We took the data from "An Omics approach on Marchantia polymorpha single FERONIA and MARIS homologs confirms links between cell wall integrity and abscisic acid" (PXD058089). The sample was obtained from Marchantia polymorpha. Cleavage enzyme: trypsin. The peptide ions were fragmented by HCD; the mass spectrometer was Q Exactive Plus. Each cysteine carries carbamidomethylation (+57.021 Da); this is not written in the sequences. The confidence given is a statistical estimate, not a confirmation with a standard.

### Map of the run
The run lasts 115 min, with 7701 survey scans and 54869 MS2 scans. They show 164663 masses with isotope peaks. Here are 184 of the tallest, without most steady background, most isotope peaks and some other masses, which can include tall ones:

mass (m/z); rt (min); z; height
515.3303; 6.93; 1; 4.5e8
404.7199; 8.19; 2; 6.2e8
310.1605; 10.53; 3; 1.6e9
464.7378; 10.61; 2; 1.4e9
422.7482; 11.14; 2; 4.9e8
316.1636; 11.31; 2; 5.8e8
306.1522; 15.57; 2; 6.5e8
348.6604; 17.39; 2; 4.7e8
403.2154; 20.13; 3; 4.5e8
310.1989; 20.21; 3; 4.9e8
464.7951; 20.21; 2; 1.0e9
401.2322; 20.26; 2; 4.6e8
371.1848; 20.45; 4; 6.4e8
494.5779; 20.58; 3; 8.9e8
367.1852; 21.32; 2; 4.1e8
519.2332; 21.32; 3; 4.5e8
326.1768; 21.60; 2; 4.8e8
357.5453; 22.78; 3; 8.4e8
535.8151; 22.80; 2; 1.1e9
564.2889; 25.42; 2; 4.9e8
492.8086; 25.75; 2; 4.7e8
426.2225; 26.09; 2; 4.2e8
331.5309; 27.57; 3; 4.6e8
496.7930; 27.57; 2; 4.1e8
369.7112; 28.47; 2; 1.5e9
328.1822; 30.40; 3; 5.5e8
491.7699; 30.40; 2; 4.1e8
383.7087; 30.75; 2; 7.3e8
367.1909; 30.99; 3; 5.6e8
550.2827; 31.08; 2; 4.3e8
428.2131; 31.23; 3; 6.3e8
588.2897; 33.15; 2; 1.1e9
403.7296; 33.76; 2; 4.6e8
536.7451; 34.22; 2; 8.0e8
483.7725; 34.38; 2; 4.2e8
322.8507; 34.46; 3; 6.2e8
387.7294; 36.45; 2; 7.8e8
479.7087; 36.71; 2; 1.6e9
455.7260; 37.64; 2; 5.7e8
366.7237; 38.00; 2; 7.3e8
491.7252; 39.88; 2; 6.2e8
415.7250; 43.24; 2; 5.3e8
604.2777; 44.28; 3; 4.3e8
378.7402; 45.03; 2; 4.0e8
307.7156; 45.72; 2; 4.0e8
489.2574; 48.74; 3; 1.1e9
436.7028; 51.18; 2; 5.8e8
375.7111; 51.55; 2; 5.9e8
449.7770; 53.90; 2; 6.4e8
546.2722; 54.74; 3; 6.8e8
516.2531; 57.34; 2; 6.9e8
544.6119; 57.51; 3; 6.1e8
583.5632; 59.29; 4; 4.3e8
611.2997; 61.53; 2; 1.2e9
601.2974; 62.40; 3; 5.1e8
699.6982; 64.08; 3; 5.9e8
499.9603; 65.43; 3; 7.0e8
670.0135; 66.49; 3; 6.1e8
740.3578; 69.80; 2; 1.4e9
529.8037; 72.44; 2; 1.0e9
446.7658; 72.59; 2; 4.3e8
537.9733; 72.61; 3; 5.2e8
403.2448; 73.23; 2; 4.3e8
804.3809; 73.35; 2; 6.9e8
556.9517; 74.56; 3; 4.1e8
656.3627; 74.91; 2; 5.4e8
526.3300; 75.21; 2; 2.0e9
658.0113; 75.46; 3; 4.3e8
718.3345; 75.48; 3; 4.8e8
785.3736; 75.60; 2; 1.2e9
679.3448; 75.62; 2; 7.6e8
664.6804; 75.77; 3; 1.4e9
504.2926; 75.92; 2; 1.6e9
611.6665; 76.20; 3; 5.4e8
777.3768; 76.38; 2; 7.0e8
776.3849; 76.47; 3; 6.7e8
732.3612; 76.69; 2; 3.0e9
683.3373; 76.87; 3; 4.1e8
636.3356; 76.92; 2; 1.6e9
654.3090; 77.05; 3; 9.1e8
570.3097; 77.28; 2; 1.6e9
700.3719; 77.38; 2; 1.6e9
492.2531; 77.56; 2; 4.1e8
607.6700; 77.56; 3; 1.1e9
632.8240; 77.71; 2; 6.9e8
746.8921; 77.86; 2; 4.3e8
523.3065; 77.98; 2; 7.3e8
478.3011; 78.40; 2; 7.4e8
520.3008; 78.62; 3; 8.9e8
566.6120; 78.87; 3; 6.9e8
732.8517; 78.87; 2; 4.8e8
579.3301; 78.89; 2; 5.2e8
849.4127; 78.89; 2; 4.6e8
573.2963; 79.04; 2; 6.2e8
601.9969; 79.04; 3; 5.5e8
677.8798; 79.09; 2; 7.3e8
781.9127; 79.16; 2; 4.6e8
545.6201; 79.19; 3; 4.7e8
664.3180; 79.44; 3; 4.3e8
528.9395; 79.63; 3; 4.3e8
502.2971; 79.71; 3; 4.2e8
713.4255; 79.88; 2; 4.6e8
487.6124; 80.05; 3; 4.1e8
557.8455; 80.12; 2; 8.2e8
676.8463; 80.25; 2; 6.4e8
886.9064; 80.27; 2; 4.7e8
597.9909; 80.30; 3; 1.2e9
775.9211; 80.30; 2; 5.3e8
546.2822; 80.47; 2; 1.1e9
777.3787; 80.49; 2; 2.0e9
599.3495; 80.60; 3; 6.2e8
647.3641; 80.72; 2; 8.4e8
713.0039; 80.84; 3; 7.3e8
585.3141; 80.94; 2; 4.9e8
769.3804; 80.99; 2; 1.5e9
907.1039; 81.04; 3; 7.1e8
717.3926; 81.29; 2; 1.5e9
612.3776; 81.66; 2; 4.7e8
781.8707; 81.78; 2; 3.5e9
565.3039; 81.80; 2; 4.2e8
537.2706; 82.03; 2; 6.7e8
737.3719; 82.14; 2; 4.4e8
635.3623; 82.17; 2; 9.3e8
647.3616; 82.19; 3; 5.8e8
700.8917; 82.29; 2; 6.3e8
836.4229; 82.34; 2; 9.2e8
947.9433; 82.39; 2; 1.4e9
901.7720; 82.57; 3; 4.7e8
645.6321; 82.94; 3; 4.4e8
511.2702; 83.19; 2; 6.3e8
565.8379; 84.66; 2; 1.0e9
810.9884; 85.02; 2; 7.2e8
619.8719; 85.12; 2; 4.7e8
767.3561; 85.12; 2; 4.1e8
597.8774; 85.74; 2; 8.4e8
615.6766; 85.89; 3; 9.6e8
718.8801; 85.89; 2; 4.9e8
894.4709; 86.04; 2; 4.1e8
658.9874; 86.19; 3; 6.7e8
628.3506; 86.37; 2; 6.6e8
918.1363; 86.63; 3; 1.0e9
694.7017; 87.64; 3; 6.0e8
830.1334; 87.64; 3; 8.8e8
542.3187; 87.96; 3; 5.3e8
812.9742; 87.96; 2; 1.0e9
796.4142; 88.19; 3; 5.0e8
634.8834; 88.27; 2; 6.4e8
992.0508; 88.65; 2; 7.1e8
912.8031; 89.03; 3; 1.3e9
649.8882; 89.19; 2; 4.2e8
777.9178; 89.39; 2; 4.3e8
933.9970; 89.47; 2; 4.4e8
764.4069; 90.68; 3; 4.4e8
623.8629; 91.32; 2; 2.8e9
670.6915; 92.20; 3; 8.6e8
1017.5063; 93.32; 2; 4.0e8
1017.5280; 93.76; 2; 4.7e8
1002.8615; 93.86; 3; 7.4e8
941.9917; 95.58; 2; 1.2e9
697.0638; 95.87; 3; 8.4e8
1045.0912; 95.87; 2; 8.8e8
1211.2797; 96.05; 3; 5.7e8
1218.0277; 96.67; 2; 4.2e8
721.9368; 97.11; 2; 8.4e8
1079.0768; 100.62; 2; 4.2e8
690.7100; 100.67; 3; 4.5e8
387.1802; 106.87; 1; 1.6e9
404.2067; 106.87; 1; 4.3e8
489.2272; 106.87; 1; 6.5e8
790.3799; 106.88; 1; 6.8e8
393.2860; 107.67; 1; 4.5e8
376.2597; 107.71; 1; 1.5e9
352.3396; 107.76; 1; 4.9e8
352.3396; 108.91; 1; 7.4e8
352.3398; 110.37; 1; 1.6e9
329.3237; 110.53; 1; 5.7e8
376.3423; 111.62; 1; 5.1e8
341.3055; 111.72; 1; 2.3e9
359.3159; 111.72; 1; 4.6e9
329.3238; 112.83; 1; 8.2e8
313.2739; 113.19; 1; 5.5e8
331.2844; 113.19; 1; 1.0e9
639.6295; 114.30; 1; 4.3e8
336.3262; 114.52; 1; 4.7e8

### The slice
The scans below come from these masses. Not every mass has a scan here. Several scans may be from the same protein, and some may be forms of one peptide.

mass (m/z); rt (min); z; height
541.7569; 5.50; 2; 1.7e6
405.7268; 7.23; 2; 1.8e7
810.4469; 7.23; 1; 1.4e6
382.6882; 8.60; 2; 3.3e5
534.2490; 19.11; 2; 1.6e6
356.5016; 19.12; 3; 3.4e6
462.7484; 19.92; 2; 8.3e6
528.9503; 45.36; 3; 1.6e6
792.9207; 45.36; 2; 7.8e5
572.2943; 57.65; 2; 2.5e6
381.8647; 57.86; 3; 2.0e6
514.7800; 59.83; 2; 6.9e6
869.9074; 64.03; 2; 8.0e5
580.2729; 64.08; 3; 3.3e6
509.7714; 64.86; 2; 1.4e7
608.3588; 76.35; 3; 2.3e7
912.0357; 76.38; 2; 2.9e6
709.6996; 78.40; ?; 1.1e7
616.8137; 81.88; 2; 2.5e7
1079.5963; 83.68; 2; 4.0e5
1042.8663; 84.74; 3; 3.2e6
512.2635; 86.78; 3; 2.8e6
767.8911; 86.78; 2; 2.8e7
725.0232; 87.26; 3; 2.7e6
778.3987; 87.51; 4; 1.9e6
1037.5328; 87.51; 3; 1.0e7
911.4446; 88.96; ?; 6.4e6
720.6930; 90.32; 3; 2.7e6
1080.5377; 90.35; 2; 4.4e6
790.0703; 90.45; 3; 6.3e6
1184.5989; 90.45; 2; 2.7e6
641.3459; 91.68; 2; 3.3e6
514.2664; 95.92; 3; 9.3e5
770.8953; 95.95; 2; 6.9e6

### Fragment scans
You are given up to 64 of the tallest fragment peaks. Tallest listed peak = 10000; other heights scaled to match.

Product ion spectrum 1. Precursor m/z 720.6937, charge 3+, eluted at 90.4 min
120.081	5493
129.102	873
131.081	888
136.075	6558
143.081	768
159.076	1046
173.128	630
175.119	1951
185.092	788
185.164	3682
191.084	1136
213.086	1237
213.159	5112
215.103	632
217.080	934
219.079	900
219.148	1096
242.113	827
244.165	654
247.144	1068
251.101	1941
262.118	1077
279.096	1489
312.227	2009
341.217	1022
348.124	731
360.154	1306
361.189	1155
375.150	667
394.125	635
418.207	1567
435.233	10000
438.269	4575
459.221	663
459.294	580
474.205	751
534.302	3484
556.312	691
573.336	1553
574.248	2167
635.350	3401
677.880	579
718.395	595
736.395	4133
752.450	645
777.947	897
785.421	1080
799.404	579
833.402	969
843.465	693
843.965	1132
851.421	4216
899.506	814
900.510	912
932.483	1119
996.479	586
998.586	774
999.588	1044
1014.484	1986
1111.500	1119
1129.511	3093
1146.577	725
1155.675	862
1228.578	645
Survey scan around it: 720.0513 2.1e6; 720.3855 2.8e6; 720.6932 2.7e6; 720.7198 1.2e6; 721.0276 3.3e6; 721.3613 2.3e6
Annotation: y1+ 175.119 | y3+ 435.233 | y4+ 534.302 | y5+ 635.350 | y6+ 736.395 | y7+ 851.421 | y8+ 1014.484 | y9+ 1129.511 | y10+ 1228.578 | b2+ 213.159 | b3+ 312.227 | b4+ 459.294 | b5+ 573.336 | b7+ 785.421 | b8+ 932.483 | b10+ 1146.577 | y3-NH3+ 418.207 | y8-H2O+ 996.479 | y9-H2O+ 1111.500 | b5-NH3+ 556.312 | a2+ 185.164 | int PD-CO 185.092 | int PD 213.086 | int VD 215.103 | int DT 217.080 | int VF-CO 219.148 | int VF 247.144 | int DY-CO 251.101 | int FN 262.118 | int DY 279.096 | int PDF 360.154 | int DYD 394.125 | int PDFV 459.221 | int PDFVD 574.248 | Imm-F 120.081 | Imm-Y 136.075
Best match: IVVFNPDFVDYDTTVPYR
Certainty: firm
Not ruled out: none found
Probable second peptide in the scan: GTTDVMSLAQGVVFWKPPPK (3+, m/z 720.05): b2+ 159.076 | y2+ 244.165 | y3+ 341.217 | b4+ 375.150 | y4+ 438.269 | y7+ 899.506

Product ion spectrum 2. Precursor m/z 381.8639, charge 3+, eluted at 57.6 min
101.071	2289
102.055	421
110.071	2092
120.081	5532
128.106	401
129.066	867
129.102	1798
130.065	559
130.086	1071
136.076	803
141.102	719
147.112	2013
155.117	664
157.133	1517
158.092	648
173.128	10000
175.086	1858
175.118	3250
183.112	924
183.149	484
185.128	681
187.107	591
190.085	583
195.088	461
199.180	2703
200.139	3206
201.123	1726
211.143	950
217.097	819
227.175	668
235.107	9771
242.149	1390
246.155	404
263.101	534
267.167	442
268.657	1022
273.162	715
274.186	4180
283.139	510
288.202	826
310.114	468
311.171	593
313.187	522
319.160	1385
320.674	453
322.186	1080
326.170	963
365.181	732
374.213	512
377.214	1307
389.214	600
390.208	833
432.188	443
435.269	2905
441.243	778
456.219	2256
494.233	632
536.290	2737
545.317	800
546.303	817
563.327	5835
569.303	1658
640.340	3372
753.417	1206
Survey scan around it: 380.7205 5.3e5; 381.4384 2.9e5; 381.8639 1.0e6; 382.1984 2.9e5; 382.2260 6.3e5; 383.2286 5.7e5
Annotation: y1+ 147.112 | y3+ 319.160 | y4+ 456.219 | y5+ 569.303 | y6+ 640.340 | y6++ 320.674 | y7+ 753.417 | y7++ 377.214 | y9++ 441.243 | b2+ 263.101 | y1-H2O+ 129.102 | y1-NH3+ 130.086 | a2+ 235.107 | int GAL 242.149 | int HGD 310.114 | int GALA 313.187 | int ALH 322.186 | int FGAL 389.214 | int LALH 435.269 | Imm-H 110.071 | Imm-F 120.081
Best match: DFGALALHGDK
Certainty: firm
Not ruled out: none found

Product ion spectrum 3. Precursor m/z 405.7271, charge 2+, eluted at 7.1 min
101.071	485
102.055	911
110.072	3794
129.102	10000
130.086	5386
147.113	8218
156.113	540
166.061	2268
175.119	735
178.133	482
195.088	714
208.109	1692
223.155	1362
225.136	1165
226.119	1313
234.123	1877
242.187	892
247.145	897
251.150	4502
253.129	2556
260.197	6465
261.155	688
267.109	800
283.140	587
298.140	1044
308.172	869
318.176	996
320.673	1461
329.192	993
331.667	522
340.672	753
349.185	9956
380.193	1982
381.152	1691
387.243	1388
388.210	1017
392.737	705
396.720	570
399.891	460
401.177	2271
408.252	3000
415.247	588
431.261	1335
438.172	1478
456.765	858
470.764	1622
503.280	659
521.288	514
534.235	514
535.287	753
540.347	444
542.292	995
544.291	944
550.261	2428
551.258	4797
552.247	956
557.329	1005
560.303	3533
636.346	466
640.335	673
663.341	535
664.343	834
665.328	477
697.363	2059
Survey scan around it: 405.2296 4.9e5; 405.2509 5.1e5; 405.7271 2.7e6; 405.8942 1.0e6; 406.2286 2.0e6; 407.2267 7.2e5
Annotation: y1+ 147.113 | y2+ 261.155 | y3+ 318.176 | y4+ 431.261 | y5+ 560.303 | y6+ 697.363 | y6++ 349.185 | b2+ 251.150 | b3+ 380.193 | b4++ 247.145 | b6+ 664.343 | y1-H2O+ 129.102 | y1-NH3+ 130.086 | y5-H2O+ 542.292 | y6-NH3++ 340.672 | a2+ 223.155 | a6+ 636.346 | precursor-H2O++ 396.720 | int HE 267.109 | Imm-E 102.055 | Imm-H 110.072
Best match: LHELGNK
Certainty: good
Not ruled out: LGHQDIK - speculative

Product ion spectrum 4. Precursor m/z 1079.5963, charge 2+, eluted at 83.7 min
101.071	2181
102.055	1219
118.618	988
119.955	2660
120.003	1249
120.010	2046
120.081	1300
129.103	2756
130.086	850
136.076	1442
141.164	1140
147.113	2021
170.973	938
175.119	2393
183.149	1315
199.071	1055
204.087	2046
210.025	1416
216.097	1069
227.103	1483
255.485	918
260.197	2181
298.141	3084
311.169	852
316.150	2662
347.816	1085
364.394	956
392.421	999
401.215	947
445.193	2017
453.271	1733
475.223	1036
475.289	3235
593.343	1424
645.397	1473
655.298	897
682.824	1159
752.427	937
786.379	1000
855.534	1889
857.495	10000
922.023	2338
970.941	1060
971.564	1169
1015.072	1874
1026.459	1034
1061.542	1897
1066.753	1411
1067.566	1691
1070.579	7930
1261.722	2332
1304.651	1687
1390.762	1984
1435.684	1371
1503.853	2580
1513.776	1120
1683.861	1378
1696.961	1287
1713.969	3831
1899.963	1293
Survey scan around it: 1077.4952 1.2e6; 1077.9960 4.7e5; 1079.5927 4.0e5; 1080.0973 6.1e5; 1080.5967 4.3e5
Annotation: y1+ 147.113 | y2+ 260.197 | y4+ 475.289 | y6+ 645.397 | y8+ 855.534 | y11+ 1261.722 | y12+ 1390.762 | y13+ 1503.853 | y13++ 752.427 | y15+ 1713.969 | y15++ 857.495 | y16++ 922.023 | y17++ 971.564 | y18++ 1015.072 | b3+ 316.150 | b4+ 445.193 | b13+ 1513.776 | y1-H2O+ 129.103 | y1-NH3+ 130.086 | y15-NH3+ 1696.961 | b2-H2O+ 199.071 | b3-H2O+ 298.141 | a1+ 102.055 | precursor-H2O++ 1070.579 | int SQ 216.097 | int EP 227.103 | int EPIL 453.271 | Imm-Q 101.071 | Imm-Y 136.076
Best match: ESVEPILESYRPIGISQLK
Certainty: firm
Not ruled out: none found

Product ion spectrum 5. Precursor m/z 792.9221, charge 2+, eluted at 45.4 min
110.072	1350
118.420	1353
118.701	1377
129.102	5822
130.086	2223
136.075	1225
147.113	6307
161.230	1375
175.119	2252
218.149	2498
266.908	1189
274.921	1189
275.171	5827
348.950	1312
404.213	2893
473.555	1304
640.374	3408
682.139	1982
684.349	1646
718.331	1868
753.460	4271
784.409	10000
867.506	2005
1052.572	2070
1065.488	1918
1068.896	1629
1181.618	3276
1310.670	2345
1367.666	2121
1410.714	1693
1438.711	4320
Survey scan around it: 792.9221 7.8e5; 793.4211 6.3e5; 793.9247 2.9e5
Annotation: y1+ 147.113 | y2+ 218.149 | y3+ 275.171 | y4+ 404.213 | y7+ 718.331 | b5+ 640.374 | b6+ 753.460 | b7+ 867.506 | b9+ 1052.572 | b10+ 1181.618 | b11+ 1310.670 | b12+ 1367.666 | b12++ 684.349 | b13+ 1438.711 | y1-H2O+ 129.102 | y1-NH3+ 130.086 | y13-H2O+ 1410.714 | precursor-NH3++ 784.409
Best match: RLEQILNGQEEGAK
Certainty: firm
Not ruled out: none found

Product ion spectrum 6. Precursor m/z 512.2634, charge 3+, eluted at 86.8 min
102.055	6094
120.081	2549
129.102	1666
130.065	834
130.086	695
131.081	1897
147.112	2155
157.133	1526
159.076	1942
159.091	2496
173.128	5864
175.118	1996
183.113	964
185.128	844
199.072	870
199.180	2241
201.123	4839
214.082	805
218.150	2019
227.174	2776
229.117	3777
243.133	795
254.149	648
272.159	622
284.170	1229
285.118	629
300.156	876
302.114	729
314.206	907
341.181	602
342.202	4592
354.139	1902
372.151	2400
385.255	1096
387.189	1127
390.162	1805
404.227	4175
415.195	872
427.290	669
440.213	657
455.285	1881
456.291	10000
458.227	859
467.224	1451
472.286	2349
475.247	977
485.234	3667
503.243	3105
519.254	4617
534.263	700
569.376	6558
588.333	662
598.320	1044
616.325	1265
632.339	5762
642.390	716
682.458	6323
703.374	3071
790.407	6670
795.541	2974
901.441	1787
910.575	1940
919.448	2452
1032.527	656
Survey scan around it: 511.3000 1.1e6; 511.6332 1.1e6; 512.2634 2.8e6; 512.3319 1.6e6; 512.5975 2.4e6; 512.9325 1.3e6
Annotation: y1+ 147.112 | y2+ 218.150 | y3+ 404.227 | y4+ 519.254 | y5+ 632.339 | y6+ 703.374 | y7+ 790.407 | y8+ 919.448 | y9+ 1032.527 | b2+ 201.123 | b6+ 503.243 | b7+ 616.325 | y1-H2O+ 129.102 | y1-NH3+ 130.086 | y7-NH3++ 387.189 | y8-H2O+ 901.441 | b2-H2O+ 183.113 | b6-H2O+ 485.234 | b7-H2O+ 598.320 | a2+ 173.128 | a6+ 475.247 | a7+ 588.333 | int SAL-H2O 254.149 | int SAL 272.159 | int ALD 300.156 | int LDW 415.195 | Imm-E 102.055 | Imm-W 159.091
Best match: LSGSSALESALDWAK
Certainty: firm
Not ruled out: none found
Probable second peptide in the scan: LDILLPIAR (2+, m/z 512.33): y1+ 175.118 | b2+ 229.117 | b3+ 342.202 | b4+ 455.285 | y4+ 456.291 | y5+ 569.376 | y6+ 682.458 | y7+ 795.541

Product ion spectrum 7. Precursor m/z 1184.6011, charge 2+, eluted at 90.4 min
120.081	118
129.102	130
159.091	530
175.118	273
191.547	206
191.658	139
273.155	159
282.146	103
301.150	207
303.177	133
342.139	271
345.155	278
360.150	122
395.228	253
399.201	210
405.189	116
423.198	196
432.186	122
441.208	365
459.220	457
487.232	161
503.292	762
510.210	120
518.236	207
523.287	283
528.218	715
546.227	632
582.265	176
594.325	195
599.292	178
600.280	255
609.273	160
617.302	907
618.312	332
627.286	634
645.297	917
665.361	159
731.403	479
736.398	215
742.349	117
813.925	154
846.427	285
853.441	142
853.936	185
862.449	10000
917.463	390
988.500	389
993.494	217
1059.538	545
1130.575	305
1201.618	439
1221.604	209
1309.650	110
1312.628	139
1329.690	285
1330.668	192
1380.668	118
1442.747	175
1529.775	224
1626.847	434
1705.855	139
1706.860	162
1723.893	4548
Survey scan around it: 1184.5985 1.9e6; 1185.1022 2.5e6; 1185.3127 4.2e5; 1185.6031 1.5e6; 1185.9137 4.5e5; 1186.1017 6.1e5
Annotation: y1+ 175.118 | y2+ 303.177 | y4+ 503.292 | y5+ 618.312 | y6+ 731.403 | y7+ 846.427 | y8+ 917.463 | y9+ 988.500 | y10+ 1059.538 | y11+ 1130.575 | y12+ 1201.618 | y14+ 1442.747 | y15+ 1529.775 | y16+ 1626.847 | y16++ 813.925 | y17+ 1723.893 | y17++ 862.449 | b3+ 345.155 | b4+ 432.186 | b6+ 546.227 | b7+ 645.297 | b8+ 742.349 | b14+ 1309.650 | y17-NH3+ 1706.860 | y17-H2O++ 853.441 | y17-NH3++ 853.936 | b6-H2O+ 528.218 | b7-H2O+ 627.286 | a6+ 518.236 | a7+ 617.302 | int PPS 282.146 | int SGGV 301.150 | int PPSL 395.228 | int PPSLQ 523.287 | int PPSLQA 594.325 | Imm-W 159.091
Best match: SAWSGGVPPSLQAAAAADLDSLQR
Certainty: firm
Not ruled out: none found

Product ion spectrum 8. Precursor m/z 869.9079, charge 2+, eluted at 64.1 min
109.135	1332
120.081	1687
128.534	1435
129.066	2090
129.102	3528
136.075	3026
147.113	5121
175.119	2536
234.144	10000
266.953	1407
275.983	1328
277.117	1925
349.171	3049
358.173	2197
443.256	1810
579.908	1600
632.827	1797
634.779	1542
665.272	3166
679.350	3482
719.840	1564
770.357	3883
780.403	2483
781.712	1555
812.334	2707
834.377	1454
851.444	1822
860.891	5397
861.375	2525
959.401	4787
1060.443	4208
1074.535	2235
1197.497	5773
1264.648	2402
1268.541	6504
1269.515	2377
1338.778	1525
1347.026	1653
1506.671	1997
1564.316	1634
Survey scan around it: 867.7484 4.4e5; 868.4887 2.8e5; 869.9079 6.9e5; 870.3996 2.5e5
Annotation: y1+ 147.113 | y2+ 234.144 | y3+ 349.171 | y6+ 665.272 | y7+ 812.334 | y8+ 959.401 | y9+ 1060.443 | y10+ 1197.497 | y11+ 1268.541 | y11++ 634.779 | y13++ 719.840 | y14++ 770.357 | y16++ 834.377 | b2+ 129.066 | b5+ 358.173 | b8+ 679.350 | b9+ 780.403 | b11+ 1074.535 | y1-H2O+ 129.102 | precursor-H2O++ 860.891 | precursor-NH3++ 861.375 | Imm-F 120.081
Best match: AGATGIAHTFFSNDDSK
Certainty: firm
Not ruled out: none found

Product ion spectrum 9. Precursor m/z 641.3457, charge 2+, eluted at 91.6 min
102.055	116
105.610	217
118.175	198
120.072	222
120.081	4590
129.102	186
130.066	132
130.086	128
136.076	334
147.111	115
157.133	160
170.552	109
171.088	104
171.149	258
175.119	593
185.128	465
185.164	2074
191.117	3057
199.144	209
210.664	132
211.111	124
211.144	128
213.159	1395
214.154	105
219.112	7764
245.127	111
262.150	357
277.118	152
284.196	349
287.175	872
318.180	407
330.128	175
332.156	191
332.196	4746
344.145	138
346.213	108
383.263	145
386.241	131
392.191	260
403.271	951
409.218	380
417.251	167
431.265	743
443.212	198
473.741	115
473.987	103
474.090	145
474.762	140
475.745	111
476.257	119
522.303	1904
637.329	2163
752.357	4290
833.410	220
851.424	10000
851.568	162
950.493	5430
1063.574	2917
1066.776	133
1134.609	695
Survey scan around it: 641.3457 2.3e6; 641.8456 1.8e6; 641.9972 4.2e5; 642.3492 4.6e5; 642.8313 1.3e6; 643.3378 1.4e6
Annotation: y1+ 175.119 | y2+ 262.150 | y3+ 409.218 | y4+ 522.303 | y5+ 637.329 | y6+ 752.357 | y7+ 851.424 | y8+ 950.493 | y8++ 475.745 | y9+ 1063.574 | y10+ 1134.609 | b2+ 219.112 | b3+ 332.196 | b4+ 431.265 | y2-NH3+ 245.127 | y3-NH3+ 392.191 | y7-H2O+ 833.410 | a2+ 191.117 | a4+ 403.271 | int AL-CO 157.133 | int VV-CO 171.149 | int AL 185.128 | int LV-CO 185.164 | int VV 199.144 | int LV 213.159 | int ALV 284.196 | int VDD 330.128 | int DDL 344.145 | int ALVV 383.263 | int VDDL 443.212 | Imm-F 120.081
Best match: FALVVDDLFSR
Certainty: firm
Not ruled out: none found

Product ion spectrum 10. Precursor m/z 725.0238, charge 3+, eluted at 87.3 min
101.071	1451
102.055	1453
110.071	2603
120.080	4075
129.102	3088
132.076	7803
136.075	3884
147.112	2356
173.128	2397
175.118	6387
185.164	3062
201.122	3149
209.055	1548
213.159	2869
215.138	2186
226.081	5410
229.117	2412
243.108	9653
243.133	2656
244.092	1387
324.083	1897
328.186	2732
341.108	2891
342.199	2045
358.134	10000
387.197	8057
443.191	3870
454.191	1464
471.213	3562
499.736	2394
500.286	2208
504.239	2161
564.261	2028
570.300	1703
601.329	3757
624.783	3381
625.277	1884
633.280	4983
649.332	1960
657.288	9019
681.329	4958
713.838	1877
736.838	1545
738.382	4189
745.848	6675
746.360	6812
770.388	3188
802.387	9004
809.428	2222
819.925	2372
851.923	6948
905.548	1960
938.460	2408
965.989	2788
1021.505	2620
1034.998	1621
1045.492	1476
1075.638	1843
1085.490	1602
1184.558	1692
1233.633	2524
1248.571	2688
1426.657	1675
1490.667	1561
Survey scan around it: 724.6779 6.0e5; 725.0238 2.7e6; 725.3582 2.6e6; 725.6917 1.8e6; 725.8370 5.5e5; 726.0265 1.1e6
Annotation: y1+ 175.118 | y3+ 387.197 | y4+ 500.286 | y5+ 601.329 | y6+ 738.382 | y7+ 809.428 | y8+ 938.460 | y9+ 1085.490 | y10+ 1248.571 | y10++ 624.783 | y11++ 681.329 | y12+ 1490.667 | y12++ 745.848 | y13++ 802.387 | y14++ 851.923 | y16++ 965.989 | b2+ 243.108 | b3+ 358.134 | b4+ 471.213 | y10-CH4SO+ 1184.558 | y11-CH4SO++ 649.332 | y12-H2O++ 736.838 | y13-CH4SO++ 770.388 | y14-CH4SO++ 819.925 | y17-NH3++ 1021.505 | b2-NH3+ 226.081 | b3-NH3+ 341.108 | b4-NH3+ 454.191 | int IV-CO 185.164 | int DI-CO 201.122 | int IV 213.159 | int TL 215.138 | int DI 229.117 | int IE 243.133 | int QD 244.092 | int DIV 328.186 | int VIE 342.199 | Imm-Q 101.071 | Imm-E 102.055 | Imm-H 110.071 | Imm-Y 136.075
Best match: NQDIVIELYM[Oxidation]EAHTLPDR
Certainty: firm
Not ruled out: none found

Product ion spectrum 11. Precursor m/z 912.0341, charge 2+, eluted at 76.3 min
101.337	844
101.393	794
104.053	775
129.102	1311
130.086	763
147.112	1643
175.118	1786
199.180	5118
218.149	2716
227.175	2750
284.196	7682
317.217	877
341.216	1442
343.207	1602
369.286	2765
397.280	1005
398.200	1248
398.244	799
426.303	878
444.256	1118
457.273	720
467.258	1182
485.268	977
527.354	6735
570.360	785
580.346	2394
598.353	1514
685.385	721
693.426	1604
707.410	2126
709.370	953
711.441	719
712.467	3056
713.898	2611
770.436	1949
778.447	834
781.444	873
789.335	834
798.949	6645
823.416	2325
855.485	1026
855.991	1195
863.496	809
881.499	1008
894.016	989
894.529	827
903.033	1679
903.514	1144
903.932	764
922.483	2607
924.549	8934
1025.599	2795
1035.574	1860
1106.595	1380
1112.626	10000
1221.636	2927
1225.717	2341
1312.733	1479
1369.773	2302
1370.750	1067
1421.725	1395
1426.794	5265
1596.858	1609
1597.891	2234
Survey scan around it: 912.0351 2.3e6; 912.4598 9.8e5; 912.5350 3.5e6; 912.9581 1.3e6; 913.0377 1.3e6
Annotation: y1+ 147.112 | y2+ 218.149 | y3+ 317.217 | y5+ 527.354 | y7+ 712.467 | y9+ 924.549 | y10+ 1025.599 | y11+ 1112.626 | y12+ 1225.717 | y13+ 1312.733 | y14+ 1369.773 | y14++ 685.385 | y15+ 1426.794 | y15++ 713.898 | y16++ 770.436 | y17++ 798.949 | y18++ 855.485 | b2+ 227.175 | b3+ 284.196 | b4+ 397.280 | b7+ 598.353 | b8+ 711.441 | y1-H2O+ 129.102 | y1-NH3+ 130.086 | b7-H2O+ 580.346 | b8-H2O+ 693.426 | b10-H2O+ 881.499 | a2+ 199.180 | a4+ 369.286 | a7+ 570.360 | precursor-H2O++ 903.033 | precursor-NH3++ 903.514 | int IGLG 341.216 | int PDGK 398.200 | y18++ 13C 855.991
Best match: IIGLGGSISTPDGKPLVAK
Certainty: firm
Not ruled out: none found
Probable second peptide in the scan: AAMESLDALVNAGHTPAR (2+, m/z 912.46): y1+ 175.118 | y3+ 343.207 | y4+ 444.256 | y7+ 709.370 | y8+ 823.416 | y9+ 922.483 | y11+ 1106.595 | y12+ 1221.636

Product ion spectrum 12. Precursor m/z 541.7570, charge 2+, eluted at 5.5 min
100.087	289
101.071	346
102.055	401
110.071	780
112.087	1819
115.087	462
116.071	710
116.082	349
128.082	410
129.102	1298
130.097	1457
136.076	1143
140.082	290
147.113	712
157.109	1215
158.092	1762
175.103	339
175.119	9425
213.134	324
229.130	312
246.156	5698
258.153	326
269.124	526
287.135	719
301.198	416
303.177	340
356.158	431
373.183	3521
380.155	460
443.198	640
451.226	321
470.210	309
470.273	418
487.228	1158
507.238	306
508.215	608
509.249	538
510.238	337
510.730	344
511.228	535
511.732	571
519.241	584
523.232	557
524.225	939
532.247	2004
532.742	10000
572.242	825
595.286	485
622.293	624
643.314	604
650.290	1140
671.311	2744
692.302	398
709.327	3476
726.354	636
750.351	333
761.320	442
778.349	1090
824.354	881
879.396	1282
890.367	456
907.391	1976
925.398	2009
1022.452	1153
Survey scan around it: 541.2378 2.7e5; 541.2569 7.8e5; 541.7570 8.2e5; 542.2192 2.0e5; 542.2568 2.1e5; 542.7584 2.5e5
Annotation: y1+ 175.119 | y4+ 595.286 | y5+ 709.327 | y6+ 824.354 | y7+ 925.398 | b2+ 258.153 | b3+ 373.183 | b4+ 487.228 | b5+ 650.290 | b6+ 778.349 | b7+ 907.391 | y1-H2O+ 157.109 | y1-NH3+ 158.092 | y2-NH3+ 287.135 | y5-NH3+ 692.302 | b3-NH3+ 356.158 | b6-NH3+ 761.320 | b7-NH3+ 890.367 | a5+ 622.293 | a6+ 750.351 | a7+ 879.396 | precursor-H2O++ 532.247 | precursor-NH3++ 532.742 | Imm-Q 101.071 | Imm-E 102.055 | Imm-R-NH3 112.087 | Imm-Y 136.076
Best match: RTDNYQER selected as M+1
Certainty: firm
Not ruled out: none found

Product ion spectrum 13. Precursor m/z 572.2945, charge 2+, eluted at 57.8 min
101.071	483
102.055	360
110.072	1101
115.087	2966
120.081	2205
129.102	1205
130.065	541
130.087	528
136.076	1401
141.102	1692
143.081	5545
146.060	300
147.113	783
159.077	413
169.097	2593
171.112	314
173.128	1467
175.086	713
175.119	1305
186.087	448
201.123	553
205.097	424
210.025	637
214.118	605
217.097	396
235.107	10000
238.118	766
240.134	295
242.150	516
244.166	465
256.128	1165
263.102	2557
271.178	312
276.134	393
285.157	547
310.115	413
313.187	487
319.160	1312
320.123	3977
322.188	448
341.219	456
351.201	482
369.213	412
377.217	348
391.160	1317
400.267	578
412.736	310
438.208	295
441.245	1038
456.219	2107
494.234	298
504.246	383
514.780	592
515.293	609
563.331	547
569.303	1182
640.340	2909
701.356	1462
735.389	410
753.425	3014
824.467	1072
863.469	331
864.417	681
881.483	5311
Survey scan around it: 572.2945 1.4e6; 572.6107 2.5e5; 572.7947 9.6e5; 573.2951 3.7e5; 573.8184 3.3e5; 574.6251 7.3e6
The same neutral mass as scan 2, in a different charge state and at about the same time. Recurring here: scan 2's y1+, y3+, y4+, y5+, y6+, y7+, y7++ and y9++.
Annotation: y1+ 147.113 | y3+ 319.160 | y4+ 456.219 | y5+ 569.303 | y5++ 285.157 | y6+ 640.340 | y7+ 753.425 | y7++ 377.217 | y8+ 824.467 | y8++ 412.736 | y9+ 881.483 | y9++ 441.245 | y10++ 514.780 | b2+ 263.102 | b3+ 320.123 | b4+ 391.160 | b5+ 504.246 | y1-H2O+ 129.102 | y1-NH3+ 130.087 | y4-H2O+ 438.208 | y9-H2O+ 863.469 | a2+ 235.107 | int FG 205.097 | int GAL 242.150 | int FGA 276.134 | int HGD 310.115 | int GALA 313.187 | int ALH 322.188 | Imm-H 110.072 | Imm-F 120.081
Best match: DFGALALHGDK
Certainty: firm
Not ruled out: none found

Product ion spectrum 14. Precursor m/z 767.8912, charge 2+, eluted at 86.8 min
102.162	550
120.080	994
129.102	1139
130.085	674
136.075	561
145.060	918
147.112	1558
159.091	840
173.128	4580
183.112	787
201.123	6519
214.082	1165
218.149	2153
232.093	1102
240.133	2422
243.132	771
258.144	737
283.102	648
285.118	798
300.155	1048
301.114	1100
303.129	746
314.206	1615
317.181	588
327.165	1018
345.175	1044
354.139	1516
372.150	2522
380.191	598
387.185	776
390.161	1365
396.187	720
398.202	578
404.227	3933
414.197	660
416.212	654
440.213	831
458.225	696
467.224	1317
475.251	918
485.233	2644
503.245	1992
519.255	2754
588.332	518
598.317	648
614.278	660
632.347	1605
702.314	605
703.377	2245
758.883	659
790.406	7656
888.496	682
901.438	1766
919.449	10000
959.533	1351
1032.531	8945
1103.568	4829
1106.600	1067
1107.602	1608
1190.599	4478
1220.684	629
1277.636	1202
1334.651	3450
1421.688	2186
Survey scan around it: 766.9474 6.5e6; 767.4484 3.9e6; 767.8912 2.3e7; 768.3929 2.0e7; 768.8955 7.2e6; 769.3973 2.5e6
Same neutral mass as scan 6, in a different charge state and at about the same time. Shared peaks include scan 6's y1+, y2+, y3+, y4+, y6+, y7+, y8+ and y9+.
Annotation: y1+ 147.112 | y2+ 218.149 | y3+ 404.227 | y4+ 519.255 | y6+ 703.377 | y7+ 790.406 | y8+ 919.449 | y9+ 1032.531 | y10+ 1103.568 | y11+ 1190.599 | y12+ 1277.636 | y13+ 1334.651 | y14+ 1421.688 | b2+ 201.123 | b3+ 258.144 | b4+ 345.175 | b6+ 503.245 | y1-H2O+ 129.102 | y1-NH3+ 130.085 | y8-H2O+ 901.438 | b2-H2O+ 183.112 | b3-H2O+ 240.133 | b4-H2O+ 327.165 | b5-H2O+ 414.197 | b6-H2O+ 485.233 | b7-H2O+ 598.317 | a2+ 173.128 | a4+ 317.181 | a6+ 475.251 | precursor-H2O++ 758.883 | int SG 145.060 | int SGS-H2O 214.082 | int SGS 232.093 | int LE 243.132 | int ALD 300.155 | int GSSA 303.129 | int SALD 387.185 | Imm-W 159.091
Best match: LSGSSALESALDWAK
Certainty: firm
Not ruled out: none found

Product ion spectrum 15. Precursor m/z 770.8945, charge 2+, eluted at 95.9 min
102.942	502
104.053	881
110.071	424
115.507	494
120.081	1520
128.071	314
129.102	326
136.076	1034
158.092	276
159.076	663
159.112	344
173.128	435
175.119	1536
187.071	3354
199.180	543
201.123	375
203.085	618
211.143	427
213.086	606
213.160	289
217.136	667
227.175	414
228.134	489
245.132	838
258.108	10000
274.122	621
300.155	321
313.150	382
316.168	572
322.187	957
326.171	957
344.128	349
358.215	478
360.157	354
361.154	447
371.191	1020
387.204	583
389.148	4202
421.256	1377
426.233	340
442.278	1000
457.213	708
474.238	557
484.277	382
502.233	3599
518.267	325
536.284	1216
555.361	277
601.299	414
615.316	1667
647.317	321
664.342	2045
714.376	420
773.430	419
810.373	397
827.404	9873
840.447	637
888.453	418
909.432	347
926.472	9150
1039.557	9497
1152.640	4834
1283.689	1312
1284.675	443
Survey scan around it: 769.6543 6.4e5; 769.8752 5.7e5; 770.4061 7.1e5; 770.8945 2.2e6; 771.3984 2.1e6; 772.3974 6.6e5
Annotation: y1+ 175.119 | y2+ 322.187 | y3+ 421.256 | y4+ 536.284 | y5+ 664.342 | y6+ 827.404 | y7+ 926.472 | y8+ 1039.557 | y9+ 1152.640 | y10+ 1283.689 | b2+ 187.071 | b3+ 258.108 | b4+ 389.148 | b5+ 502.233 | b6+ 615.316 | y1-NH3+ 158.092 | y4-H2O+ 518.267 | y5-NH3+ 647.317 | y6-NH3+ 810.373 | a2+ 159.076 | a4+ 361.154 | a5+ 474.238 | int LL-CO 199.180 | int AM 203.085 | int LV 213.160 | int ML-CO 217.136 | int LL 227.175 | int ML 245.132 | int AAM 274.122 | int AML 316.168 | int MLL 358.215 | int AAML 387.204 | Imm-M 104.053 | Imm-F 120.081 | Imm-Y 136.076
Best match: DAAMLLVYQDVFR
Certainty: firm
Not ruled out: none found

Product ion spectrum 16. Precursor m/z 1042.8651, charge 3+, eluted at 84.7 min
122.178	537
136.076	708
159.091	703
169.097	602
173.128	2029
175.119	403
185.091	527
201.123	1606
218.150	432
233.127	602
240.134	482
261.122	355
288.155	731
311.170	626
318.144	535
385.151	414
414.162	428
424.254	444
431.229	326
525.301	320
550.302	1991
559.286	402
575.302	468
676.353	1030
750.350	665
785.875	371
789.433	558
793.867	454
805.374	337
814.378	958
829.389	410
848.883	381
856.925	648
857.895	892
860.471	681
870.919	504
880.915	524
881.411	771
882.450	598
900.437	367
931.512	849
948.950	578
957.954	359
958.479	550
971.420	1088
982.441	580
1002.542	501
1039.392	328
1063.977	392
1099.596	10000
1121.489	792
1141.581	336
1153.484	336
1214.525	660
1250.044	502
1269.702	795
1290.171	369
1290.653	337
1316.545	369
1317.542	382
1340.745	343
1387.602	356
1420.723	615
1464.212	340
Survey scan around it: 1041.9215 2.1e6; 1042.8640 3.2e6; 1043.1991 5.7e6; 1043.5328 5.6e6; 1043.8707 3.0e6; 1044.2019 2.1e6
Annotation: y2+ 218.150 | y5+ 575.302 | y6+ 676.353 | y7+ 789.433 | y8+ 860.471 | y9+ 931.512 | y10+ 1002.542 | y11+ 1099.596 | y11++ 550.302 | y13+ 1269.702 | y14+ 1340.745 | b2+ 201.123 | b3+ 288.155 | b19++ 957.954 | b19-H2O++ 948.950 | a2+ 173.128 | int PA 169.097 | int SP 185.091 | int PY-CO 233.127 | int PAA 240.134 | int PY 261.122 | int PAAA 311.170 | int PYG 318.144 | int PAAAI 424.254 | int PYGL 431.229 | int PAAAIT 525.301 | int PYGLQ 559.286 | Imm-Y 136.076
Best match: SISPYGLQTVHAGVM[Oxidation]NDAGIPAAAITLEDAK
Certainty: good
Not ruled out: none found

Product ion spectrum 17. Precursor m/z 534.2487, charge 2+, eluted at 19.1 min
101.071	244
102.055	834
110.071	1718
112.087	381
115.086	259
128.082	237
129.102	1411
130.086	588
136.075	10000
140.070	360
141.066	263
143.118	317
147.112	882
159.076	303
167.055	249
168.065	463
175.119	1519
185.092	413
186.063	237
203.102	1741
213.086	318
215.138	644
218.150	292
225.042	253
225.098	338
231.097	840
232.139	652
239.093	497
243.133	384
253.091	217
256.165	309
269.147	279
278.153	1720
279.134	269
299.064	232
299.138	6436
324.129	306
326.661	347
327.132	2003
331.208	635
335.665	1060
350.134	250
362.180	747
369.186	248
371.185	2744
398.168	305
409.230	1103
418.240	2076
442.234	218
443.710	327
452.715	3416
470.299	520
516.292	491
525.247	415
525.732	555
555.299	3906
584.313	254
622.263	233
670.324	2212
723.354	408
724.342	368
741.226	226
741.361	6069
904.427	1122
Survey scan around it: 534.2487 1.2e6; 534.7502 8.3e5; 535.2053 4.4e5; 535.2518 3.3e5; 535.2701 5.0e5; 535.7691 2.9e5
Annotation: y1+ 175.119 | y2+ 232.139 | y3+ 331.208 | y4+ 418.240 | y5+ 555.299 | y5++ 278.153 | y6+ 670.324 | y6++ 335.665 | y7+ 741.361 | y7++ 371.185 | y8+ 904.427 | y8++ 452.715 | b2+ 327.132 | b3+ 398.168 | y5-H2O++ 269.147 | y6-H2O++ 326.661 | y7-H2O+ 723.354 | y7-NH3+ 724.342 | y7-H2O++ 362.180 | y8-H2O++ 443.710 | a2+ 299.138 | precursor-H2O++ 525.247 | precursor-NH3++ 525.732 | int HS 225.098 | int DH 253.091 | int ADH 324.129 | int YAD 350.134 | Imm-H 110.071 | Imm-R-NH3 112.087 | Imm-Y 136.075
Best match: YYADHSVGR
Certainty: firm
Not ruled out: none found

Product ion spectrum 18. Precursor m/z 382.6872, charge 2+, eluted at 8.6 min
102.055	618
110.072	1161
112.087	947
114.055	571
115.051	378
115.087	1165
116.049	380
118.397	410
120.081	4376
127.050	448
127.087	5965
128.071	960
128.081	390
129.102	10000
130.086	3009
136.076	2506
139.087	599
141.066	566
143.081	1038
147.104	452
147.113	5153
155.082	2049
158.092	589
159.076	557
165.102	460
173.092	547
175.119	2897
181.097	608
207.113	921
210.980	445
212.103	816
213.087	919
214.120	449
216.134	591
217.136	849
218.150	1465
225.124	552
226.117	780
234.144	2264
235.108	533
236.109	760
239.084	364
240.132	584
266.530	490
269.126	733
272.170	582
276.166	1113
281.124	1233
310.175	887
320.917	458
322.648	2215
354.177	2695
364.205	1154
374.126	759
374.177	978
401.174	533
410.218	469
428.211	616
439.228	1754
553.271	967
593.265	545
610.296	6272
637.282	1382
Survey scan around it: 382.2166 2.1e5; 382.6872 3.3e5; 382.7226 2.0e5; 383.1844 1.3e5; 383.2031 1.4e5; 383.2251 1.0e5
Annotation: y1+ 175.119 | y2+ 276.166 | y3+ 439.228 | y4+ 553.271 | y5+ 610.296 | y6++ 354.177 | b2+ 155.082 | b3+ 212.103 | y1-NH3+ 158.092 | y5-NH3+ 593.265 | a2+ 127.087 | precursor-NH3++ 374.177 | int PGN 269.126 | Imm-R-NH3 112.087 | Imm-Y 136.076
Best match: GPGNYTR
Certainty: firm
Not ruled out: none found

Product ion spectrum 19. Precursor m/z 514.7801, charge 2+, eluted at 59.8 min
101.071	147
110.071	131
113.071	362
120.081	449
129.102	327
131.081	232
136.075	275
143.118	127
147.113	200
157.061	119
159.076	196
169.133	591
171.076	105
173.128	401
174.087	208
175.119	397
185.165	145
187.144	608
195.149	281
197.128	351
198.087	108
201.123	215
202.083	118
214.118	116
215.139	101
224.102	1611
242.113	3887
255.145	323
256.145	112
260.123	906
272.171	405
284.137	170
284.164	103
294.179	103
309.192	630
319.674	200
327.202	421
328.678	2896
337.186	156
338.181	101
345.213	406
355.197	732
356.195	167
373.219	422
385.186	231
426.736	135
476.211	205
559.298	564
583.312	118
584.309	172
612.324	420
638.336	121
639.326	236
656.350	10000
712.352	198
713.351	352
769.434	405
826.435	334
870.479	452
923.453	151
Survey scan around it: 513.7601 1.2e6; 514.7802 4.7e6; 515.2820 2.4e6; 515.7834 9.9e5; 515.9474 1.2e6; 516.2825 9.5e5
Annotation: y1+ 175.119 | y2+ 272.171 | y3+ 373.219 | y4+ 559.298 | y5++ 328.678 | y6+ 769.434 | y7+ 870.479 | b2+ 159.076 | b3+ 260.123 | y2-NH3+ 255.145 | y3-NH3+ 356.195 | y5-NH3+ 639.326 | y5-H2O++ 319.674 | y7-H2O++ 426.736 | b3-H2O+ 242.113 | b4-H2O+ 355.197 | a2+ 131.081 | int TI-CO 187.144 | int TI-H2O 197.128 | int TI 215.139 | int PW-CO 256.145 | int PW 284.137 | int PWT 385.186
Best match: ASTIPWTPR
Certainty: firm
Not ruled out: none found

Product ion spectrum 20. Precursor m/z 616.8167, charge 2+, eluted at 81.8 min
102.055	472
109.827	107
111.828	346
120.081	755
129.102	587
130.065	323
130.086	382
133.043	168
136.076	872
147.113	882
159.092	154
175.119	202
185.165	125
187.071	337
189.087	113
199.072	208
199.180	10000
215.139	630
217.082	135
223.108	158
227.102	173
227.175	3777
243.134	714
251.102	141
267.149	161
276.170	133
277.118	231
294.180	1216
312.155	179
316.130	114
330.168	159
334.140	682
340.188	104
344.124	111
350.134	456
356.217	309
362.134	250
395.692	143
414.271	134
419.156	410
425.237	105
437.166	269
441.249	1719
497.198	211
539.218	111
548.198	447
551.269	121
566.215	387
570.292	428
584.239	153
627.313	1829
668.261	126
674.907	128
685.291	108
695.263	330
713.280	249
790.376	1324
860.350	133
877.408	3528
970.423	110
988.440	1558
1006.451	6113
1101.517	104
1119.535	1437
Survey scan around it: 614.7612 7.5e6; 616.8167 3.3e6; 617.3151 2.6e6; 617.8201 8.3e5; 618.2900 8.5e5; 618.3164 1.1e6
Annotation: y1+ 147.113 | y2+ 294.180 | y3+ 441.249 | y4+ 570.292 | y5+ 627.313 | y6+ 790.376 | y6++ 395.692 | y7+ 877.408 | y8+ 1006.451 | y9+ 1119.535 | b2+ 227.175 | b3+ 356.217 | y1-H2O+ 129.102 | y1-NH3+ 130.086 | y2-H2O+ 276.170 | y8-H2O+ 988.440 | y9-H2O+ 1101.517 | y9-H2O++ 551.269 | b4-H2O+ 425.237 | a2+ 199.180 | int GE 187.071 | int ES-CO 189.087 | int ES-H2O 199.072 | int LE-CO 215.139 | int ES 217.082 | int SY-CO 223.108 | int LE 243.134 | int SY 251.102 | int EF 277.118 | int LES-H2O 312.155 | int GEF-H2O 316.130 | int LES 330.168 | int GEF 334.140 | int YGE 350.134 | int ESYG 437.166 | Imm-E 102.055 | Imm-F 120.081 | Imm-Y 136.076
Best match: LLESYGEFFK
Certainty: firm
Not ruled out: none found

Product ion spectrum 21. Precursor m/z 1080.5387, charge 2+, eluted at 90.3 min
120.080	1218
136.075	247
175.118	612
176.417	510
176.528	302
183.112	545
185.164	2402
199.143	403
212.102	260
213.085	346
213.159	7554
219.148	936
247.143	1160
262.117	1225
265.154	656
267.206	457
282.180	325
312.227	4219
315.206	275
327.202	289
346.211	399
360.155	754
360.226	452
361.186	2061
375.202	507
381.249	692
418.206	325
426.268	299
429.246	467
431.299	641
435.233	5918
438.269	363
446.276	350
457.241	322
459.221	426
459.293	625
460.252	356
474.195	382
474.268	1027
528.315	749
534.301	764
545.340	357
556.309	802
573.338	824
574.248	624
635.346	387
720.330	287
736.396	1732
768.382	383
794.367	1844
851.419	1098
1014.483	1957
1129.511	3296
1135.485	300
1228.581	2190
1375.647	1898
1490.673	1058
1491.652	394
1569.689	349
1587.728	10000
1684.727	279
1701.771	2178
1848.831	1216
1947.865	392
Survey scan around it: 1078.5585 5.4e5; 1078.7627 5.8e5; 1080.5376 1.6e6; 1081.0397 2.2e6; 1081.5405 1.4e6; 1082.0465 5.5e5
Same neutral mass as scan 1, in a different charge state and at about the same time. The peaks in common include that scan's y3+, y4+, y5+, y6+, y7+, y8+, y9+ and y10+.
Annotation: y1+ 175.118 | y3+ 435.233 | y4+ 534.301 | y5+ 635.346 | y6+ 736.396 | y7+ 851.419 | y8+ 1014.483 | y9+ 1129.511 | y10+ 1228.581 | y11+ 1375.647 | y12+ 1490.673 | y13+ 1587.728 | y13++ 794.367 | y14+ 1701.771 | y15+ 1848.831 | b2+ 213.159 | b3+ 312.227 | b4+ 459.293 | b5+ 573.338 | y3-NH3+ 418.206 | y14-NH3+ 1684.727 | b5-NH3+ 556.309 | b7-NH3+ 768.382 | a2+ 185.164 | a4+ 431.299 | a5+ 545.340 | int VV 199.143 | int NP 212.102 | int PD 213.085 | int VF-CO 219.148 | int VF 247.143 | int FN 262.117 | int VVF 346.211 | int PDF 360.155 | int VFN 361.186 | int PDFV 459.221 | int VVFN 460.252 | int FNPD 474.195 | int PDFVD 574.248 | Imm-F 120.080 | Imm-Y 136.075
Best match: IVVFNPDFVDYDTTVPYR
Certainty: firm
Not ruled out: none found

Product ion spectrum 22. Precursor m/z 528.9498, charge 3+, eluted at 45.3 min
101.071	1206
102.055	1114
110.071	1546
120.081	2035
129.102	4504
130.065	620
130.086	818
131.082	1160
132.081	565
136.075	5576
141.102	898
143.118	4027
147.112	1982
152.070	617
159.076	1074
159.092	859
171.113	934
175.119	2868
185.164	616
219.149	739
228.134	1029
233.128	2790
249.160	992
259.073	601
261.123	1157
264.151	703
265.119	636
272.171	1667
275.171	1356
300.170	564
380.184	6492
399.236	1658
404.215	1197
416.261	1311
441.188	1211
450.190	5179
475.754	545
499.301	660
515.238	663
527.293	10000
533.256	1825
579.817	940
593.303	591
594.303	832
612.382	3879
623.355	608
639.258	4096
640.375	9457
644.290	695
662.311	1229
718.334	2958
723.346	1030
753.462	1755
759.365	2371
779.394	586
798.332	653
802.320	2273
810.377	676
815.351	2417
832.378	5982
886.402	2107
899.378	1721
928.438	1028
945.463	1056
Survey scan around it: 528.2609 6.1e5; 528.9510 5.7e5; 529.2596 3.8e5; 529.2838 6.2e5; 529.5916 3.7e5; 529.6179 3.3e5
Same neutral mass as scan 5, at another charge and at about the same time. Recurring here: that scan's b5+, b6+, y1+, y3+, y4+ and y7+.
Annotation: y1+ 147.112 | y3+ 275.171 | y4+ 404.215 | y5+ 533.256 | y7+ 718.334 | y8+ 832.378 | y9+ 945.463 | b3+ 399.236 | b4+ 527.293 | b4++ 264.151 | b5+ 640.375 | b6+ 753.462 | y1-H2O+ 129.102 | y1-NH3+ 130.086 | y5-H2O+ 515.238 | y6-NH3+ 644.290 | y8-NH3+ 815.351 | y9-NH3+ 928.438 | b5-NH3+ 623.355 | a4+ 499.301 | a5+ 612.382 | Imm-Q 101.071 | Imm-E 102.055
Best match: RLEQILNGQEEGAK
Certainty: firm
Not ruled out: none found

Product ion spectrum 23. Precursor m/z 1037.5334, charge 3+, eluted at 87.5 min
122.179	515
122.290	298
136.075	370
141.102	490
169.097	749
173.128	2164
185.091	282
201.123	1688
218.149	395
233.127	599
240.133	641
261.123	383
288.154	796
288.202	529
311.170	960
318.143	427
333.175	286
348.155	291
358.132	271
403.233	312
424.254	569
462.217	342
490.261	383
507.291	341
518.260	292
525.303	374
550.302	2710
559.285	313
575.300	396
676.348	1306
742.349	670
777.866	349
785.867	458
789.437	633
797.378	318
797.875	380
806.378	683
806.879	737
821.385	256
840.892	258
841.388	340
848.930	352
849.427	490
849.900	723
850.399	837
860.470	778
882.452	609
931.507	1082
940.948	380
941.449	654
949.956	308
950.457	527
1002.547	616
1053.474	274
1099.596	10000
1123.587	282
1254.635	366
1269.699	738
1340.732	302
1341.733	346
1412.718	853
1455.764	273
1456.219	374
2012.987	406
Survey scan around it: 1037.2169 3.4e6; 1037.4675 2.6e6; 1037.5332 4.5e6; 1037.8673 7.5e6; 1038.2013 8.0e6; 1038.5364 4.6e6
Compared with scan 16, this peptide measures about 16.00 Da lighter. Shared peaks include scan 16's y7+, y8+, y9+, y10+, y11+, y11++, y13+ and y14+. Moved by the same mass, divided by the ion's charge: that scan's b19++ to 949.956.
Annotation: y2+ 218.149 | y3+ 333.175 | y4+ 462.217 | y5+ 575.300 | y6+ 676.348 | y7+ 789.437 | y8+ 860.470 | y9+ 931.507 | y10+ 1002.547 | y11+ 1099.596 | y11++ 550.302 | y13+ 1269.699 | y14+ 1340.732 | y15+ 1455.764 | b2+ 201.123 | b3+ 288.154 | b12+ 1254.635 | b19++ 949.956 | b19-H2O++ 940.948 | b19-NH3++ 941.449 | a2+ 173.128 | int PA-CO 141.102 | int PA 169.097 | int SP 185.091 | int PY-CO 233.127 | int PAA 240.133 | int PY 261.123 | int PAAA 311.170 | int PYG 318.143 | int SPY 348.155 | int NDAG 358.132 | int PAAAI 424.254 | int PAAAIT 525.303 | int PYGLQ 559.285 | Imm-Y 136.075 | b19++ 13C 950.457 | y14+ 13C 1341.733
Best match: SISPYGLQTVHAGVMNDAGIPAAAITLEDAK
Certainty: firm
Not ruled out: none found

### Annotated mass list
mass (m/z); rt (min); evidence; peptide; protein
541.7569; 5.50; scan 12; RTDNYQER selected as M+1; RNA helicase (A0A176WJI7)
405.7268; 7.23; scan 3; LHELGNK; -
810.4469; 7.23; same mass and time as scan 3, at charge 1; LHELGNK; -
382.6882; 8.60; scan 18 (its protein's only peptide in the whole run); GPGNYTR; Sucrose-phosphate synthase (A0A176W2C3) (rests on one peptide)
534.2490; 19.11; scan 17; YYADHSVGR; AAA+ ATPase domain-containing protein (A0A176VGT3)
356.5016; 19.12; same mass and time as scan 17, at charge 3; YYADHSVGR; AAA+ ATPase domain-containing protein (A0A176VGT3)
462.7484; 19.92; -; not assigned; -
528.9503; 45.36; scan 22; RLEQILNGQEEGAK; RNA helicase (A0A176WJI7)
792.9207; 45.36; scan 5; RLEQILNGQEEGAK; RNA helicase (A0A176WJI7)
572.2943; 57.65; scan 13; DFGALALHGDK; RNA helicase (A0A176WJI7)
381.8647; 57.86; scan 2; DFGALALHGDK; RNA helicase (A0A176WJI7)
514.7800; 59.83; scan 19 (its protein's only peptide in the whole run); ASTIPWTPR; NADH dehydrogenase [ubiquinone] 1 beta subcomplex subunit 8, mitochondrial (A0A176VWY6) (rests on one peptide)
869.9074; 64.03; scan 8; AGATGIAHTFFSNDDSK; RNA helicase (A0A176WJI7)
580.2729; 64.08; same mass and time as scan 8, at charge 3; AGATGIAHTFFSNDDSK; RNA helicase (A0A176WJI7)
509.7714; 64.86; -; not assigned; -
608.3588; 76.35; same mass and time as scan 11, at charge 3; IIGLGGSISTPDGKPLVAK; Carboxypeptidase Q (A0A176VCN6)
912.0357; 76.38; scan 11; IIGLGGSISTPDGKPLVAK; Carboxypeptidase Q (A0A176VCN6)
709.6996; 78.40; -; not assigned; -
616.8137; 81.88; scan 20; LLESYGEFFK; AAA+ ATPase domain-containing protein (A0A176VGT3)
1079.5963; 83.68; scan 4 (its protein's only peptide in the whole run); ESVEPILESYRPIGISQLK; C2 domain-containing protein (A0A176VE83) (rests on one peptide)
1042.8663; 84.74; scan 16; SISPYGLQTVHAGVM[Oxidation]NDAGIPAAAITLEDAK; Carboxypeptidase Q (A0A176VCN6)
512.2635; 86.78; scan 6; LSGSSALESALDWAK; Carboxypeptidase Q (A0A176VCN6)
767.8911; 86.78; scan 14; LSGSSALESALDWAK; Carboxypeptidase Q (A0A176VCN6)
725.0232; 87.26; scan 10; NQDIVIELYM[Oxidation]EAHTLPDR; Carboxypeptidase Q (A0A176VCN6)
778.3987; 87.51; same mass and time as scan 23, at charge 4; SISPYGLQTVHAGVMNDAGIPAAAITLEDAK; Carboxypeptidase Q (A0A176VCN6)
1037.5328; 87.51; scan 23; SISPYGLQTVHAGVMNDAGIPAAAITLEDAK; Carboxypeptidase Q (A0A176VCN6)
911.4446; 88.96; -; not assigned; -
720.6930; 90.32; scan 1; IVVFNPDFVDYDTTVPYR; Carboxypeptidase Q (A0A176VCN6)
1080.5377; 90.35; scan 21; IVVFNPDFVDYDTTVPYR; Carboxypeptidase Q (A0A176VCN6)
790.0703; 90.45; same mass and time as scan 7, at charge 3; SAWSGGVPPSLQAAAAADLDSLQR; AAA+ ATPase domain-containing protein (A0A176VGT3)
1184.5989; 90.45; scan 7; SAWSGGVPPSLQAAAAADLDSLQR; AAA+ ATPase domain-containing protein (A0A176VGT3)
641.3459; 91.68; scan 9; FALVVDDLFSR; AAA+ ATPase domain-containing protein (A0A176VGT3)
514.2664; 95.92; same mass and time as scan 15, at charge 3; DAAMLLVYQDVFR; AAA+ ATPase domain-containing protein (A0A176VGT3)
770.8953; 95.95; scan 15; DAAMLLVYQDVFR; AAA+ ATPase domain-containing protein (A0A176VGT3)

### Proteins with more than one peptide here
- Scans 1, 6, 10, 11, 14, 16, 21 and 23: 5 peptides of Carboxypeptidase Q (AXG93_436s1130, A0A176VCN6). These scans cover residues 222-236, 275-293, 314-331, 350-380 and 389-406 of its 638 residues.
- Scans 2, 5, 8, 12, 13 and 22: 4 peptides of RNA helicase (AXG93_1200s1790, A0A176WJI7). These scans cover residues 106-113, 464-477, 498-508 and 568-584 of its 669 residues.
- Scans 7, 9, 15, 17 and 20: 5 peptides of AAA+ ATPase domain-containing protein (AXG93_2742s1000, A0A176VGT3). These scans cover residues 106-118, 141-150, 188-211, 335-343 and 454-464 of its 649 residues.